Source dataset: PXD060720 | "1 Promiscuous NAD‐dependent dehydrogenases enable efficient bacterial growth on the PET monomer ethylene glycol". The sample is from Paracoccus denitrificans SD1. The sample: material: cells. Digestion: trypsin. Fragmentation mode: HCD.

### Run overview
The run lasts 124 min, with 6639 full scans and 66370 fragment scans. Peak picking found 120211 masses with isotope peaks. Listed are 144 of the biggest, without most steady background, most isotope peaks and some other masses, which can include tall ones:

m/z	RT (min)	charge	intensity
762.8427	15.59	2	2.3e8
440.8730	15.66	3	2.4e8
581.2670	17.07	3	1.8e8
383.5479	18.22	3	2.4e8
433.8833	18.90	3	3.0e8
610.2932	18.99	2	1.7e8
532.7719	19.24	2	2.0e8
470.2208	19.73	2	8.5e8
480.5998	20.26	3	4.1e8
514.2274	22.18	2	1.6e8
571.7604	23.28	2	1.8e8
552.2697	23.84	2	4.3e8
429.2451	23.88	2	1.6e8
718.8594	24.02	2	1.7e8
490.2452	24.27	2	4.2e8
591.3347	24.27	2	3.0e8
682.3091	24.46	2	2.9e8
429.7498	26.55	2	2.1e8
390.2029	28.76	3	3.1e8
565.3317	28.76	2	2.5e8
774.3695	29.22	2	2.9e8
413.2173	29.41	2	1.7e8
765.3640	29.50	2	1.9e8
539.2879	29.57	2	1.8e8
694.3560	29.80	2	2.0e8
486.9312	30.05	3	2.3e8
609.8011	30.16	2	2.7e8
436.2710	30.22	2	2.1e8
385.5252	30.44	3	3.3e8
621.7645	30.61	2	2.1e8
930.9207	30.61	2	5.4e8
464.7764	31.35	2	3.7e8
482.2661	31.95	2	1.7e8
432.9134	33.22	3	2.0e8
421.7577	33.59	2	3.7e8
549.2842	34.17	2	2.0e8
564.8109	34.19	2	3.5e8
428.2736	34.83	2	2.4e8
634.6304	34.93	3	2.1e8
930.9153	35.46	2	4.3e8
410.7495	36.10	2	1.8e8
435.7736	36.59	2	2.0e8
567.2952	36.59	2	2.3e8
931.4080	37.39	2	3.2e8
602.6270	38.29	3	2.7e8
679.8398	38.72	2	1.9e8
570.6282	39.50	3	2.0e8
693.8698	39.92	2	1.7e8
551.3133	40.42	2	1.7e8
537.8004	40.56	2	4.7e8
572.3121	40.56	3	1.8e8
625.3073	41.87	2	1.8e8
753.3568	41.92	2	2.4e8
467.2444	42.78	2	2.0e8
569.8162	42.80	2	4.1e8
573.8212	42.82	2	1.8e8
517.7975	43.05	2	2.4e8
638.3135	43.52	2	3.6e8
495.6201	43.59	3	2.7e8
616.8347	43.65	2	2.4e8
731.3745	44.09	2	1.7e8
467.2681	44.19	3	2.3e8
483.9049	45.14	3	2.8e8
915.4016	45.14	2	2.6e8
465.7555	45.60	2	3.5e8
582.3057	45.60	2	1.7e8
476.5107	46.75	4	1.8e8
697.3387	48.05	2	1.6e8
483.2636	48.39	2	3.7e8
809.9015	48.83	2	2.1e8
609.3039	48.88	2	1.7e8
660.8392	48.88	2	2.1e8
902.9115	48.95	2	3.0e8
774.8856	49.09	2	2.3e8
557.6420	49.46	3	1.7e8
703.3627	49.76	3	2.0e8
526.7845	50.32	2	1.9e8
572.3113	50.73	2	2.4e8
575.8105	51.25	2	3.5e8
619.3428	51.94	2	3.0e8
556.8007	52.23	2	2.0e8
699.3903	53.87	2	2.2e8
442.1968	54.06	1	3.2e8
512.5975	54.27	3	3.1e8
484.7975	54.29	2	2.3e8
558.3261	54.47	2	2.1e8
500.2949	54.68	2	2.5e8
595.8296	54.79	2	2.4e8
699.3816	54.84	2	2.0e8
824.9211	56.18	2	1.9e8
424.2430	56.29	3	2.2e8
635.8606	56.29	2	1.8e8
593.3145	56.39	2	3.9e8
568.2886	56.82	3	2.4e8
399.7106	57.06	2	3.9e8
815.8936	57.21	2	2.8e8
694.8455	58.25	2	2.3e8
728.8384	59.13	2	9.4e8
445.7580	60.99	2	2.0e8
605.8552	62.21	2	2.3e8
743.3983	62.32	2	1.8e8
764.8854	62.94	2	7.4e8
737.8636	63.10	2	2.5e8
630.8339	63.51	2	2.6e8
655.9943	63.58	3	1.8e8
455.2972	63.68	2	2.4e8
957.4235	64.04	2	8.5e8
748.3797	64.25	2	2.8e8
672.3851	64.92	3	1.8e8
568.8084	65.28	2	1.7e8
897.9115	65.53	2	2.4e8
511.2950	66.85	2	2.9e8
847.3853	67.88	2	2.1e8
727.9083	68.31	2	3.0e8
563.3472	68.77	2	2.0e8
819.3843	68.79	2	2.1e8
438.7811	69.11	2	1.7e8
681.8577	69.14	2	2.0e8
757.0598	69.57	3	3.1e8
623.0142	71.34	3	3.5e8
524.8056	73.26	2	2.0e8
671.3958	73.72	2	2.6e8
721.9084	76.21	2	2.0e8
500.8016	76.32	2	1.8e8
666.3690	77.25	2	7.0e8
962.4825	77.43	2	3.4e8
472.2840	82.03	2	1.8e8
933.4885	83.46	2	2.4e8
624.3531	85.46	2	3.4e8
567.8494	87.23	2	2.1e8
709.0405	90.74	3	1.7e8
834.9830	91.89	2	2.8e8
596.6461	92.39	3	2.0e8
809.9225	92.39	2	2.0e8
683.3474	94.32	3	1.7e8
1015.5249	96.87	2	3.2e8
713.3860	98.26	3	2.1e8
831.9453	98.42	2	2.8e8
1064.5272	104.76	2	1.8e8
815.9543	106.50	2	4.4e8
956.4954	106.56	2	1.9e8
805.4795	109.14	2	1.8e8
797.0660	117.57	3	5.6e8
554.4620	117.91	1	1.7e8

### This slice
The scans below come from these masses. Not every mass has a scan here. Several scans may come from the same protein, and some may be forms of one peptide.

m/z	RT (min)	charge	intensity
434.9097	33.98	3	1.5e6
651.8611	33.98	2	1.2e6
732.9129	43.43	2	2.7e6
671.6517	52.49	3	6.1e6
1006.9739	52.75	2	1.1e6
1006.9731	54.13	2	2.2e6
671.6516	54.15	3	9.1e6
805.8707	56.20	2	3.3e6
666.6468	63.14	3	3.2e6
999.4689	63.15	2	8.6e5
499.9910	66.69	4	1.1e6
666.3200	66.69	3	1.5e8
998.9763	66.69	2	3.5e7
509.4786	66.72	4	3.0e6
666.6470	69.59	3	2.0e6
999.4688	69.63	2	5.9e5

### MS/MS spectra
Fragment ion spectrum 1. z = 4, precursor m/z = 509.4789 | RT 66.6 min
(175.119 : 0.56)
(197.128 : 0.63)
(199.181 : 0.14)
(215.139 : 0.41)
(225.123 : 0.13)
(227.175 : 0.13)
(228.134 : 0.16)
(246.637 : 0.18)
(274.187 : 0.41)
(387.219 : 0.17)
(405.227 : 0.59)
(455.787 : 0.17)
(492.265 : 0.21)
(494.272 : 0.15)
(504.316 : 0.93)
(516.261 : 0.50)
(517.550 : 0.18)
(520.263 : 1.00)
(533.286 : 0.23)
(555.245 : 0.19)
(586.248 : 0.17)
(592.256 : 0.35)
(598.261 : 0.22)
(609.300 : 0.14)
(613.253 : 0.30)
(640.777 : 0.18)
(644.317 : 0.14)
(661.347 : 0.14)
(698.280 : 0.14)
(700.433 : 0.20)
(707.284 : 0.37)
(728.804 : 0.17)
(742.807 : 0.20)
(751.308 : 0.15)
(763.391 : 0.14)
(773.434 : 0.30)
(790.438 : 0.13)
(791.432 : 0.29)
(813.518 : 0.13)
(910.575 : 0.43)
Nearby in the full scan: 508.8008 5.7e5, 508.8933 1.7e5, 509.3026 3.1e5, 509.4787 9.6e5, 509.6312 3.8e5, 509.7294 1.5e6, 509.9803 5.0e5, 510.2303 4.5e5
Peptide: EIELSDKFENMGAQMVR, carrying a calcium ion in place of two protons (+37.947 Da) at an undetermined site
Probability correct: 0.90
Assignments:
mz,ion
175.12,y1
215.14,a2
225.12,b2-18
274.19,y2
387.22,y3-18
405.23,y3
516.26,y4-17
517.55,y13^3
533.29,y4
555.25,y14^3
598.26,y15^3
613.25,b10-18^2
644.32,y6-17
661.35,y6
707.28,b12-18^2
742.81,b13-18^2

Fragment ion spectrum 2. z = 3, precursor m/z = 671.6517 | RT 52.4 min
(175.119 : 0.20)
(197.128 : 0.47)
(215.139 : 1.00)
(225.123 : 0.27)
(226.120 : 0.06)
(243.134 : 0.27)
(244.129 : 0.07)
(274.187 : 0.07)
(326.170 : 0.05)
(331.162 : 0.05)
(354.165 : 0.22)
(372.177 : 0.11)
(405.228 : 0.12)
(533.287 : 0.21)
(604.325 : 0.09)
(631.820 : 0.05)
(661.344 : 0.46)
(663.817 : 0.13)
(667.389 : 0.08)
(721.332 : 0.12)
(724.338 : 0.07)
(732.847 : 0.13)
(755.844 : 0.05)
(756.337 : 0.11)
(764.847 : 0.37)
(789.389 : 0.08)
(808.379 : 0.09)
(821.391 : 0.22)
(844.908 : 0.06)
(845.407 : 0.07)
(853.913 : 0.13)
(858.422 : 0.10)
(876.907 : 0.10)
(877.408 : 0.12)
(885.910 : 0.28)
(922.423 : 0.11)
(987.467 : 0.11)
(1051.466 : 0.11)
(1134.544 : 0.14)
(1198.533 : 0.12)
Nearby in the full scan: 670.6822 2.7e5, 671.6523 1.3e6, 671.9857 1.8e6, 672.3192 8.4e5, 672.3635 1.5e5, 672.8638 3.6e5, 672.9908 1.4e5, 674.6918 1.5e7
Against scan 1, the neutral mass is about 21.95 Da lighter. The peaks in common include that scan's y1, y2, y3, y4 and y6.
Peptide: EIELSDKFENM(+15.99)GAQMVR
Probability correct: 0.99
Assignments:
mz,ion
175.12,y1
215.14,a2
225.12,b2-18
243.13,b2
244.13,int(DK)
274.19,y2
331.16,int(SDK)
354.17,b3-18
372.18,b3
405.23,y3
533.29,y4
604.33,y5
631.82,y11-64^2
661.34,y6
663.82,y11^2
721.33,y12^2
732.85,y13-64^2
755.84,y13-18^2
756.34,y13-17^2
764.85,y13^2
789.39,y14-64^2
808.38,y7
821.39,y14^2
853.91,y15-64^2
858.42,y8-64
876.91,y15-18^2
877.41,y15-18^2+i
885.91,y15^2
922.42,y8
987.47,y9-64
1051.47,y9
1198.53,y10

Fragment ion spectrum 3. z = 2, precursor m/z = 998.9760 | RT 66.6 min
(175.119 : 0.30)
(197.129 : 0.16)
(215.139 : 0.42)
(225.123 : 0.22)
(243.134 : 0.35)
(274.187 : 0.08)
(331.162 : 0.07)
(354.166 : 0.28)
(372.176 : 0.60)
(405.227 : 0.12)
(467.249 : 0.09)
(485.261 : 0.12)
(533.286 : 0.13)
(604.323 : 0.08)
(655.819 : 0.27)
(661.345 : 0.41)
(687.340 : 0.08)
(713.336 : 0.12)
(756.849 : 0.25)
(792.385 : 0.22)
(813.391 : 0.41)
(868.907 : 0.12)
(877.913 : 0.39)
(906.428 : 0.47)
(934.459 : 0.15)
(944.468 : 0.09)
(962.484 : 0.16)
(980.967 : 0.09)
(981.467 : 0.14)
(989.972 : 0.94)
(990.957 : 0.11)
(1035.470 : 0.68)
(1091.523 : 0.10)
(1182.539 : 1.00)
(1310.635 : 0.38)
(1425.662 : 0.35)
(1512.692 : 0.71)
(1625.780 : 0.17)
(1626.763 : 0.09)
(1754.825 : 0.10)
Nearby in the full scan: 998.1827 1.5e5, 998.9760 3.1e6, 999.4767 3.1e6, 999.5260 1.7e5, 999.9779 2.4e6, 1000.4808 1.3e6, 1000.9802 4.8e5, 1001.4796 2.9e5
Relative to scan 2, this peptide measures about 16.00 Da lighter. Recurring here: that scan's b2, b3, y1, y2, y3, y4, y5 and y6. Moved by the same mass, divided by the ion's charge: that scan's y7 to 792.39, y8 to 906.43, y9 to 1035.47, y10 to 1182.54, y11^2 to 655.82.
Peptide: EIELSDKFENMGAQMVR
Probability correct: 0.99
Assignments:
mz,ion
175.12,y1
215.14,a2
225.12,b2-18
243.13,b2
274.19,y2
331.16,int(SDK)
354.17,b3-18
372.18,b3
405.23,y3
467.25,b4-18
485.26,b4
533.29,y4
604.32,y5
655.82,y11^2
661.35,y6
713.34,y12^2
756.85,y13^2
792.39,y7
813.39,y14^2
868.91,y15-18^2
877.91,y15^2
906.43,y8
934.46,y16^2
944.47,b8-18
962.48,b8
989.97,p-18^2
1035.47,y9
1091.52,b9
1182.54,y10
1310.64,y11
1425.66,y12
1512.69,y13
1625.78,y14
1754.83,y15

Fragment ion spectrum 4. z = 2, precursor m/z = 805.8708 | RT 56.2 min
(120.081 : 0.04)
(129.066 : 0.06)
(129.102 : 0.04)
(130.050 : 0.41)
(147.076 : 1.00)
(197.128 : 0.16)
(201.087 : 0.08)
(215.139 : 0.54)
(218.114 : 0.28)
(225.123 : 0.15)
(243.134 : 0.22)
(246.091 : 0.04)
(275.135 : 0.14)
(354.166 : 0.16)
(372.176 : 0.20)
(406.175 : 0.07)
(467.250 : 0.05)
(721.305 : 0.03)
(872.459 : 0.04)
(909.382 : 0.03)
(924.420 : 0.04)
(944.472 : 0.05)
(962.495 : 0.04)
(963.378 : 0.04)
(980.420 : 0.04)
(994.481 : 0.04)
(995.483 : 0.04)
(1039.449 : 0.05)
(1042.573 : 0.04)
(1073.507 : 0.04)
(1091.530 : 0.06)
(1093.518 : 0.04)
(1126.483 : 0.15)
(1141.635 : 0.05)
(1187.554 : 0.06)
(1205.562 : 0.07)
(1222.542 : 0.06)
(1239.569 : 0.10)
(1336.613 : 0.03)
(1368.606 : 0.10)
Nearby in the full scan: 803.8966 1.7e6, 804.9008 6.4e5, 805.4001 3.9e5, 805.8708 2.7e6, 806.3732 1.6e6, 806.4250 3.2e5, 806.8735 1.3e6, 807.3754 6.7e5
Compared with scan 3, this peptide measures about 386.21 Da lighter. Shared peaks include that scan's b2, b3 and b9. Shifted by that mass: scan 3's y4 to 147.08 (y1 here), y5 to 218.11 (y2 here), y6 to 275.14 (y3 here), y7 to 406.18 (y4 here), y11 to 924.42 (y8 here).
Peptide: EIELSDKFENMGAQ
Probability correct: 0.99
Assignments:
mz,ion
120.08,Imm-F
129.07,y1-18
130.05,y1-17
147.08,y1
201.09,y2-17
215.14,a2
218.11,y2
225.12,b2-18
243.13,b2
246.09,int(NM)
275.14,y3
354.17,b3-18
372.18,b3
406.18,y4
467.25,b4-18
924.42,y8
944.47,b8-18
1039.45,y9
1073.51,b9-18
1091.53,b9
1126.48,y10
1187.55,b10-18
1205.56,b10
1222.54,y11-17
1239.57,y11
1336.61,b11
1368.61,y12

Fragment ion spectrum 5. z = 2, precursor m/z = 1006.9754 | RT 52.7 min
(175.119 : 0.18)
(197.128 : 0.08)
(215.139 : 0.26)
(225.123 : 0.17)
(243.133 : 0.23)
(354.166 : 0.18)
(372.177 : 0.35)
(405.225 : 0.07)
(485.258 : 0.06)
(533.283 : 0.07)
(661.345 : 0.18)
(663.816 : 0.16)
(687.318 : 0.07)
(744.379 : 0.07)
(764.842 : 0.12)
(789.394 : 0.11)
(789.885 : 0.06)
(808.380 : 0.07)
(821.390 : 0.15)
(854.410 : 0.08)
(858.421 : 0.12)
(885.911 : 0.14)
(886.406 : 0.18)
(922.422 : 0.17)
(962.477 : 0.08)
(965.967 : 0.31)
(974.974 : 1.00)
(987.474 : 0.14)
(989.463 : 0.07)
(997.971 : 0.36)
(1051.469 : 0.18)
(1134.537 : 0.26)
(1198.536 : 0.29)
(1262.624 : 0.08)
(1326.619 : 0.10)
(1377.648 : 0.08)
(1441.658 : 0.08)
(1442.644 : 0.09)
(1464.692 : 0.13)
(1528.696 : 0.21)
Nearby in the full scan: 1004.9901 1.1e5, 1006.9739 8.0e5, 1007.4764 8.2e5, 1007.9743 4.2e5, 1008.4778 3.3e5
The same neutral mass as scan 2, in a different charge state and at about the same time. The peaks in common include scan 2's y7, y8, y9, y10, y11^2, y13^2, y14^2 and y15^2.
Peptide: EIELSDKFENM(+15.99)GAQMVR
Probability correct: 0.99
Assignments:
mz,ion
175.12,y1
215.14,a2
225.12,b2-18
243.13,b2
354.17,b3-18
372.18,b3
405.23,y3
485.26,b4
533.28,y4
661.35,y6
663.82,y11^2
687.32,b6
744.38,y7-64
764.84,y13^2
789.39,y14-64^2
808.38,y7
821.39,y14^2
858.42,y8-64
885.91,y15^2
886.41,y15^2+i
922.42,y8
962.48,b8
974.97,p-64^2
997.97,p-18^2
1051.47,y9
1134.54,y10-64
1198.54,y10
1262.62,y11-64
1326.62,y11
1377.65,y12-64
1441.66,y12
1464.69,y13-64
1528.70,y13

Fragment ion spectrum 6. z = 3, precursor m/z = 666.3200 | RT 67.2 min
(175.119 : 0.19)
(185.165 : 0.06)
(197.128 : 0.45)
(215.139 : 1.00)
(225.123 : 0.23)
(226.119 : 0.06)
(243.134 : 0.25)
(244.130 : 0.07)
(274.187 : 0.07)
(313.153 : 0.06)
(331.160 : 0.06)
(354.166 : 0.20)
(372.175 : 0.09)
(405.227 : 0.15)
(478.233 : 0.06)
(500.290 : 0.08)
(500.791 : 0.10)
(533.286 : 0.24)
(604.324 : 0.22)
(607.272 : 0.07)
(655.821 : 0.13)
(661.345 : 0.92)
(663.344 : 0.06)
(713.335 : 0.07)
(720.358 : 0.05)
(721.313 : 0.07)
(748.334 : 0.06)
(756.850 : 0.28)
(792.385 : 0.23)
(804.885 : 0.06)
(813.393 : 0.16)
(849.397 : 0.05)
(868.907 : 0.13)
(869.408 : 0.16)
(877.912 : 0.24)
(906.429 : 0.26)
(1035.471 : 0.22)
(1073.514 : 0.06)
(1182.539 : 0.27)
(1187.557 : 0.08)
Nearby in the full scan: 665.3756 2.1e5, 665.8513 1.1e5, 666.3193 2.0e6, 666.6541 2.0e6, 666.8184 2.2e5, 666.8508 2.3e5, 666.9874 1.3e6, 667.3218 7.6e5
The same neutral mass as scan 3, at another charge. Recurring here: that scan's y8, y9, y10, y11^2, y12^2, y13^2, y14^2 and y15^2.
Peptide: EIELSDKFENMGAQMVR
Probability correct: 0.99
Assignments:
mz,ion
175.12,y1
215.14,a2
225.12,b2-18
243.13,b2
244.13,int(DK)
274.19,y2
313.15,int(SDK-18)
331.16,int(SDK)
354.17,b3-18
372.18,b3
405.23,y3
478.23,int(SDKF)
533.29,y4
604.32,y5
655.82,y11^2
661.35,y6
713.34,y12^2
748.33,y13-17^2
756.85,y13^2
792.39,y7
804.89,y14-17^2
813.39,y14^2
868.91,y15-18^2
869.41,y15-17^2
877.91,y15^2
906.43,y8
1035.47,y9
1073.51,b9-18
1182.54,y10
1187.56,b10-18

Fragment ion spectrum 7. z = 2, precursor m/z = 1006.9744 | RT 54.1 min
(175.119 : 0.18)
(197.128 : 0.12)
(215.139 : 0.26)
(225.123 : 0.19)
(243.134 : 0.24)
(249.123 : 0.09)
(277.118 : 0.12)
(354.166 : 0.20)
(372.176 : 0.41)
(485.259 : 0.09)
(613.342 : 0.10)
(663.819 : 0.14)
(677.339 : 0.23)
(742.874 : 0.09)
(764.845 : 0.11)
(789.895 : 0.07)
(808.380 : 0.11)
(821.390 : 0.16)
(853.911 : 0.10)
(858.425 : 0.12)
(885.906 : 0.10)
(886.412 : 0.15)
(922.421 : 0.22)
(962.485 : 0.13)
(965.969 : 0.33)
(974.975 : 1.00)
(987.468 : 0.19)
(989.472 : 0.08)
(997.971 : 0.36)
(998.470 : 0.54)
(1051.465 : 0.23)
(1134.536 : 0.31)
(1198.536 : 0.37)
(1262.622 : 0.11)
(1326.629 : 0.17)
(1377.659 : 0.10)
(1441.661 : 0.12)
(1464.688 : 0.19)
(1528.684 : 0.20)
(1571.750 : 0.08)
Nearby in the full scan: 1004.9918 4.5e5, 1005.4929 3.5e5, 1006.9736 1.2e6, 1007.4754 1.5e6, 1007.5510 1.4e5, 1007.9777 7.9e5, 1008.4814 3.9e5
Same neutral mass as scan 2, in a different charge state, but 2 min later. A modification may sit on another residue here, which would move the fragments between the two sites. Recurring here: that scan's y7, y8, y9, y10, y11^2, y13^2, y14^2 and y15^2.
Peptide: EIELSDKFENMGAQM(+15.99)VR
Probability correct: 0.98
Assignments:
mz,ion
175.12,y1
215.14,a2
225.12,b2-18
243.13,b2
249.12,int(FE-28)
277.12,int(FE)
354.17,b3-18
372.18,b3
485.26,b4
613.34,y6-64
663.82,y11^2
677.34,y6
764.85,y13^2
808.38,y7
821.39,y14^2
853.91,y15-64^2
858.43,y8-64
885.91,y15^2
886.41,y15^2+i
922.42,y8
962.49,b8
974.98,p-64^2
987.47,y9-64
997.97,p-18^2
998.47,p-17^2
1051.47,y9
1134.54,y10-64
1198.54,y10
1326.63,y11
1377.66,y12-64
1441.66,y12
1464.69,y13-64
1528.68,y13

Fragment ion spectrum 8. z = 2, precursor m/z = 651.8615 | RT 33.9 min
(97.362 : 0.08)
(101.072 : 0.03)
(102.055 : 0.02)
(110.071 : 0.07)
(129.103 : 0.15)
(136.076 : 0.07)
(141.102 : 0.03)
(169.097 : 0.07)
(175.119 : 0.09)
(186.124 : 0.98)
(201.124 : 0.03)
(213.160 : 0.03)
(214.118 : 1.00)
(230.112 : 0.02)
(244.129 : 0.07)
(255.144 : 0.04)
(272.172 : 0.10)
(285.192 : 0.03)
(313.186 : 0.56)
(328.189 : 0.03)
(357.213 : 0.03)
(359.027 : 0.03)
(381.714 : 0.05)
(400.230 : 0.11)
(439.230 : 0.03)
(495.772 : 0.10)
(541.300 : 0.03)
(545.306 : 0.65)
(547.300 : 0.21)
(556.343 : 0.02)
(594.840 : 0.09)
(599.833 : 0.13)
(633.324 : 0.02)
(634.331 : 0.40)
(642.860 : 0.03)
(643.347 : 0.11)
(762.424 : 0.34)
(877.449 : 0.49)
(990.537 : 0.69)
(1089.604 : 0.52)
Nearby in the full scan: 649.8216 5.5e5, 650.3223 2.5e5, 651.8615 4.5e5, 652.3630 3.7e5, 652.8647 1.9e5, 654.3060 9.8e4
Peptide: NVVIDKSFGAPR
Probability correct: 0.99
Assignments:
mz,ion
141.10,int(AP-28)
169.10,int(AP)
175.12,y1
186.12,a2
213.16,int(VI)
214.12,b2
244.13,int(DK)
255.14,y2-17
272.17,y2
285.19,a3
313.19,b3
328.19,int(VID)
357.21,int(IDK)
381.71,y7^2
400.23,y4
439.23,y8^2
495.77,y9^2
541.30,b5
545.31,y10^2
547.30,y5
594.84,y11^2
634.33,y6
642.86,p-18^2
643.35,p-17^2
762.42,y7
877.45,y8
990.54,y9
1089.60,y10

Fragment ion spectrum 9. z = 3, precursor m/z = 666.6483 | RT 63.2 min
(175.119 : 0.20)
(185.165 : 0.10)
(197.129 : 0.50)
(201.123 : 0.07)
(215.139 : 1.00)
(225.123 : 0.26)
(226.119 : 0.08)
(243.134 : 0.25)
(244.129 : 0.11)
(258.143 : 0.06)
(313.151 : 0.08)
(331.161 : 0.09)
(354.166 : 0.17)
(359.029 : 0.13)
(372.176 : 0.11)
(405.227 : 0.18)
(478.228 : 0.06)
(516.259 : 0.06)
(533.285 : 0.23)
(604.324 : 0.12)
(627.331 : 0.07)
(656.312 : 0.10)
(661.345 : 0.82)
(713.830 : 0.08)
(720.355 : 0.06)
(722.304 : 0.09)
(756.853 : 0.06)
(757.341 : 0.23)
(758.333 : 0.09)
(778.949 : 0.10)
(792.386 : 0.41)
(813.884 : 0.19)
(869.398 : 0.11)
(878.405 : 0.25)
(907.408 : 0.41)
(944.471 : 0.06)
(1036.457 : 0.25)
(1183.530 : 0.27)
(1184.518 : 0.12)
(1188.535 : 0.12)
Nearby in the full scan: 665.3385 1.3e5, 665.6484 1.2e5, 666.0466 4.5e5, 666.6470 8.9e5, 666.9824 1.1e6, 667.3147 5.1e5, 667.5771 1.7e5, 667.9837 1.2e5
Relative to scan 6, the neutral mass is about 0.98 Da heavier. Recurring here: scan 6's b2, b3, y1, y3, y4, y5, y6 and y7. Moved by the same mass, divided by the ion's charge: scan 6's y8 to 907.41, y9 to 1036.46, y10 to 1183.53, y11^2 to 656.31, y12^2 to 713.83.
Peptide: EIELSDKFEN(+0.98)MGAQMVR
Probability correct: 0.99
Assignments:
mz,ion
175.12,y1
201.12,int(LS)
215.14,a2
225.12,b2-18
243.13,b2
244.13,int(DK)
313.15,int(SDK-18)
331.16,int(SDK)
354.17,b3-18
372.18,b3
405.23,y3
478.23,int(SDKF)
516.26,y4-17
533.29,y4
604.32,y5
656.31,y11^2
661.35,y6
713.83,y12^2
757.34,y13^2
792.39,y7
813.88,y14^2
869.40,y15-18^2
878.41,y15^2
907.41,y8
944.47,b8-18
1036.46,y9
1183.53,y10
1188.54,b10-18

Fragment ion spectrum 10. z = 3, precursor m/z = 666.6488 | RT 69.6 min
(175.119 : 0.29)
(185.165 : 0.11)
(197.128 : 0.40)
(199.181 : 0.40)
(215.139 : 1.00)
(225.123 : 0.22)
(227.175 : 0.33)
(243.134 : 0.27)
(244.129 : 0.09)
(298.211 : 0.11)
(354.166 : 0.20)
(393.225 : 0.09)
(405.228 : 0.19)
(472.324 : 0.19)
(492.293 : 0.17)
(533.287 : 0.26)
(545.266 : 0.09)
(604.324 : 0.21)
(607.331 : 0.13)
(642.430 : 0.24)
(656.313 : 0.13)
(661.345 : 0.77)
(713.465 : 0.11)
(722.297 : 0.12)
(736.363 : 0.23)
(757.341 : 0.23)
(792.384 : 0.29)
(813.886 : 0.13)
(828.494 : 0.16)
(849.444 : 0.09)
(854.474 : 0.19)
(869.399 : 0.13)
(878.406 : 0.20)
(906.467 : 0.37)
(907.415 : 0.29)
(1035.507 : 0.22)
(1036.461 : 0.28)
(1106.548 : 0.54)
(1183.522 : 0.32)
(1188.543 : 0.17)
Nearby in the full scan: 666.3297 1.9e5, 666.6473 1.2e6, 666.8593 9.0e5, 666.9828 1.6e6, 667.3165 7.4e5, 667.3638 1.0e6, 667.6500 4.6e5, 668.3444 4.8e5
The same precursor as scan 9, but 6 min later. Shared peaks include that scan's y7, y8, y9, y10, y11^2, y13^2, y14^2 and y15^2.
Peptide: EIELSDKFEN(+0.98)MGAQMVR
Probability correct: 0.99
Assignments:
mz,ion
175.12,y1
215.14,a2
225.12,b2-18
243.13,b2
244.13,int(DK)
354.17,b3-18
405.23,y3
533.29,y4
604.32,y5
656.31,y11^2
661.35,y6
757.34,y13^2
792.38,y7
813.89,y14^2
869.40,y15-18^2
878.41,y15^2
907.42,y8
1036.46,y9
1183.52,y10
1188.54,b10-18

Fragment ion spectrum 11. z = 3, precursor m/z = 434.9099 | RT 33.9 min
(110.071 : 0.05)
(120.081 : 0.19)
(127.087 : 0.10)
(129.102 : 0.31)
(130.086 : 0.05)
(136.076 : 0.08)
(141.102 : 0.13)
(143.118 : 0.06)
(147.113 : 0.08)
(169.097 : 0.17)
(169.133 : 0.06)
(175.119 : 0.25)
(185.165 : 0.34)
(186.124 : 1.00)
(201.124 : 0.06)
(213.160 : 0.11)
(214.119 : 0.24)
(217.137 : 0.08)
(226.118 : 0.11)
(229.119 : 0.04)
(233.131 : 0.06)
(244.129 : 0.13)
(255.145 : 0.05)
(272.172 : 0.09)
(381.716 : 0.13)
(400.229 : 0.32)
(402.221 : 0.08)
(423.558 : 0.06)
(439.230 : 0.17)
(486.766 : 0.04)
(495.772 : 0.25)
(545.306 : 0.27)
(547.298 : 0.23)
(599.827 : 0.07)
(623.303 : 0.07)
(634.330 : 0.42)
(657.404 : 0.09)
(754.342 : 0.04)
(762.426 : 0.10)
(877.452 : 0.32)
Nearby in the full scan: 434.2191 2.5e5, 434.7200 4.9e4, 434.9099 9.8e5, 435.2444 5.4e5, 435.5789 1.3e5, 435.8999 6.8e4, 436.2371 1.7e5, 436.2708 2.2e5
Same neutral mass as scan 8, at another charge and at about the same time. The peaks in common include that scan's y5, y6, y7, y7^2, y8, y8^2, y9^2 and y10^2.
Peptide: NVVIDKSFGAPR
Probability correct: 0.99
Assignments:
mz,ion
120.08,Imm-F
141.10,int(AP-28)
169.10,int(AP)
175.12,y1
185.17,int(VI-28)
186.12,a2
201.12,int(ID-28)
213.16,int(VI)
214.12,b2
226.12,int(GAP)
229.12,int(ID)
244.13,int(DK)
255.15,y2-17
272.17,y2
381.72,y7^2
400.23,y4
439.23,y8^2
486.77,y9-18^2
495.77,y9^2
545.31,y10^2
547.30,y5
634.33,y6
762.43,y7
877.45,y8

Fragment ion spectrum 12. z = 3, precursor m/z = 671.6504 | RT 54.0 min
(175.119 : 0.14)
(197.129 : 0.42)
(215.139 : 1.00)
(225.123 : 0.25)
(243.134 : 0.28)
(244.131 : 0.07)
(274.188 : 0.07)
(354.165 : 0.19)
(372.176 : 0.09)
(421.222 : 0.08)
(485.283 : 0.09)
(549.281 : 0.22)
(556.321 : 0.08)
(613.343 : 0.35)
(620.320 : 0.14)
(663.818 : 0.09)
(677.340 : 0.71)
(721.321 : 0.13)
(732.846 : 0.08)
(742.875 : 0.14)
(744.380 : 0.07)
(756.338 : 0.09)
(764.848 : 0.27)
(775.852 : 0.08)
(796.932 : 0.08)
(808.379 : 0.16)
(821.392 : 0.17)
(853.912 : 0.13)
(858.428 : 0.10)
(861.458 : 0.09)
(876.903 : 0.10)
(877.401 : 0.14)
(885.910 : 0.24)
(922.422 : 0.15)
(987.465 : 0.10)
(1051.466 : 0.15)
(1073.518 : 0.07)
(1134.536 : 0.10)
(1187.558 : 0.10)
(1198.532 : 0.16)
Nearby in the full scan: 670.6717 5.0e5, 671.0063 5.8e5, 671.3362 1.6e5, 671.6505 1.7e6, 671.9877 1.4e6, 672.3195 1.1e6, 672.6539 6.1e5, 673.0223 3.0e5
The same precursor as scan 2, but 2 min later. A modification may sit on another residue here, which would move the fragments between the two sites. The peaks in common include scan 2's y7, y8, y9, y10, y11^2, y13^2, y14^2 and y15^2.
Peptide: EIELSDKFENMGAQM(+15.99)VR
Probability correct: 0.99
Assignments:
mz,ion
175.12,y1
215.14,a2
225.12,b2-18
243.13,b2
244.13,int(DK)
274.19,y2
354.17,b3-18
372.18,b3
421.22,y3
485.28,y4-64
549.28,y4
556.32,y5-64
613.34,y6-64
620.32,y5
663.82,y11^2
677.34,y6
732.85,y13-64^2
744.38,y7-64
756.34,y13-17^2
764.85,y13^2
808.38,y7
821.39,y14^2
853.91,y15-64^2
858.43,y8-64
876.90,y15-18^2
877.40,y15-17^2
885.91,y15^2
922.42,y8
987.47,y9-64
1051.47,y9
1073.52,b9-18
1134.54,y10-64
1187.56,b10-18
1198.53,y10

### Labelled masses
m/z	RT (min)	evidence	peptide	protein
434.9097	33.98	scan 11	NVVIDKSFGAPR	groEL1
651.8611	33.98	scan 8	NVVIDKSFGAPR	groEL1
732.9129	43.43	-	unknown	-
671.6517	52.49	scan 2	EIELSDKFENM(+15.99)GAQMVR	groEL1
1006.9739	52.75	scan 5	EIELSDKFENM(+15.99)GAQMVR	groEL1
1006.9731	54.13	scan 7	EIELSDKFENMGAQM(+15.99)VR	groEL1
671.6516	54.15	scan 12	EIELSDKFENMGAQM(+15.99)VR	groEL1
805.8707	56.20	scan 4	EIELSDKFENMGAQ	groEL1
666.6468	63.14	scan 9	EIELSDKFEN(+0.98)MGAQMVR	groEL1
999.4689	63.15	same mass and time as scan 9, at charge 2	EIELSDKFEN(+0.98)MGAQMVR	groEL1
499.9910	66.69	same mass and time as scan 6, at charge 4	EIELSDKFENMGAQMVR	groEL1
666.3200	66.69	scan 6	EIELSDKFENMGAQMVR	groEL1
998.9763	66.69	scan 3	EIELSDKFENMGAQMVR	groEL1
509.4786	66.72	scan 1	EIELSDKFENMGAQMVR + a calcium ion in place of two protons (+37.947 Da) (site open)	groEL1
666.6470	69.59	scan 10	EIELSDKFEN(+0.98)MGAQMVR	groEL1
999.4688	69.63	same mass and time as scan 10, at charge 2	EIELSDKFEN(+0.98)MGAQMVR	groEL1

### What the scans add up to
- Scans 1, 2, 3, 4, 5, 6, 7, 8, 9, 10, 11 and 12: 3 peptides of Chaperonin GroEL (groEL1, A1B877). These scans cover residues 37-48 and 59-75 of its 545 residues.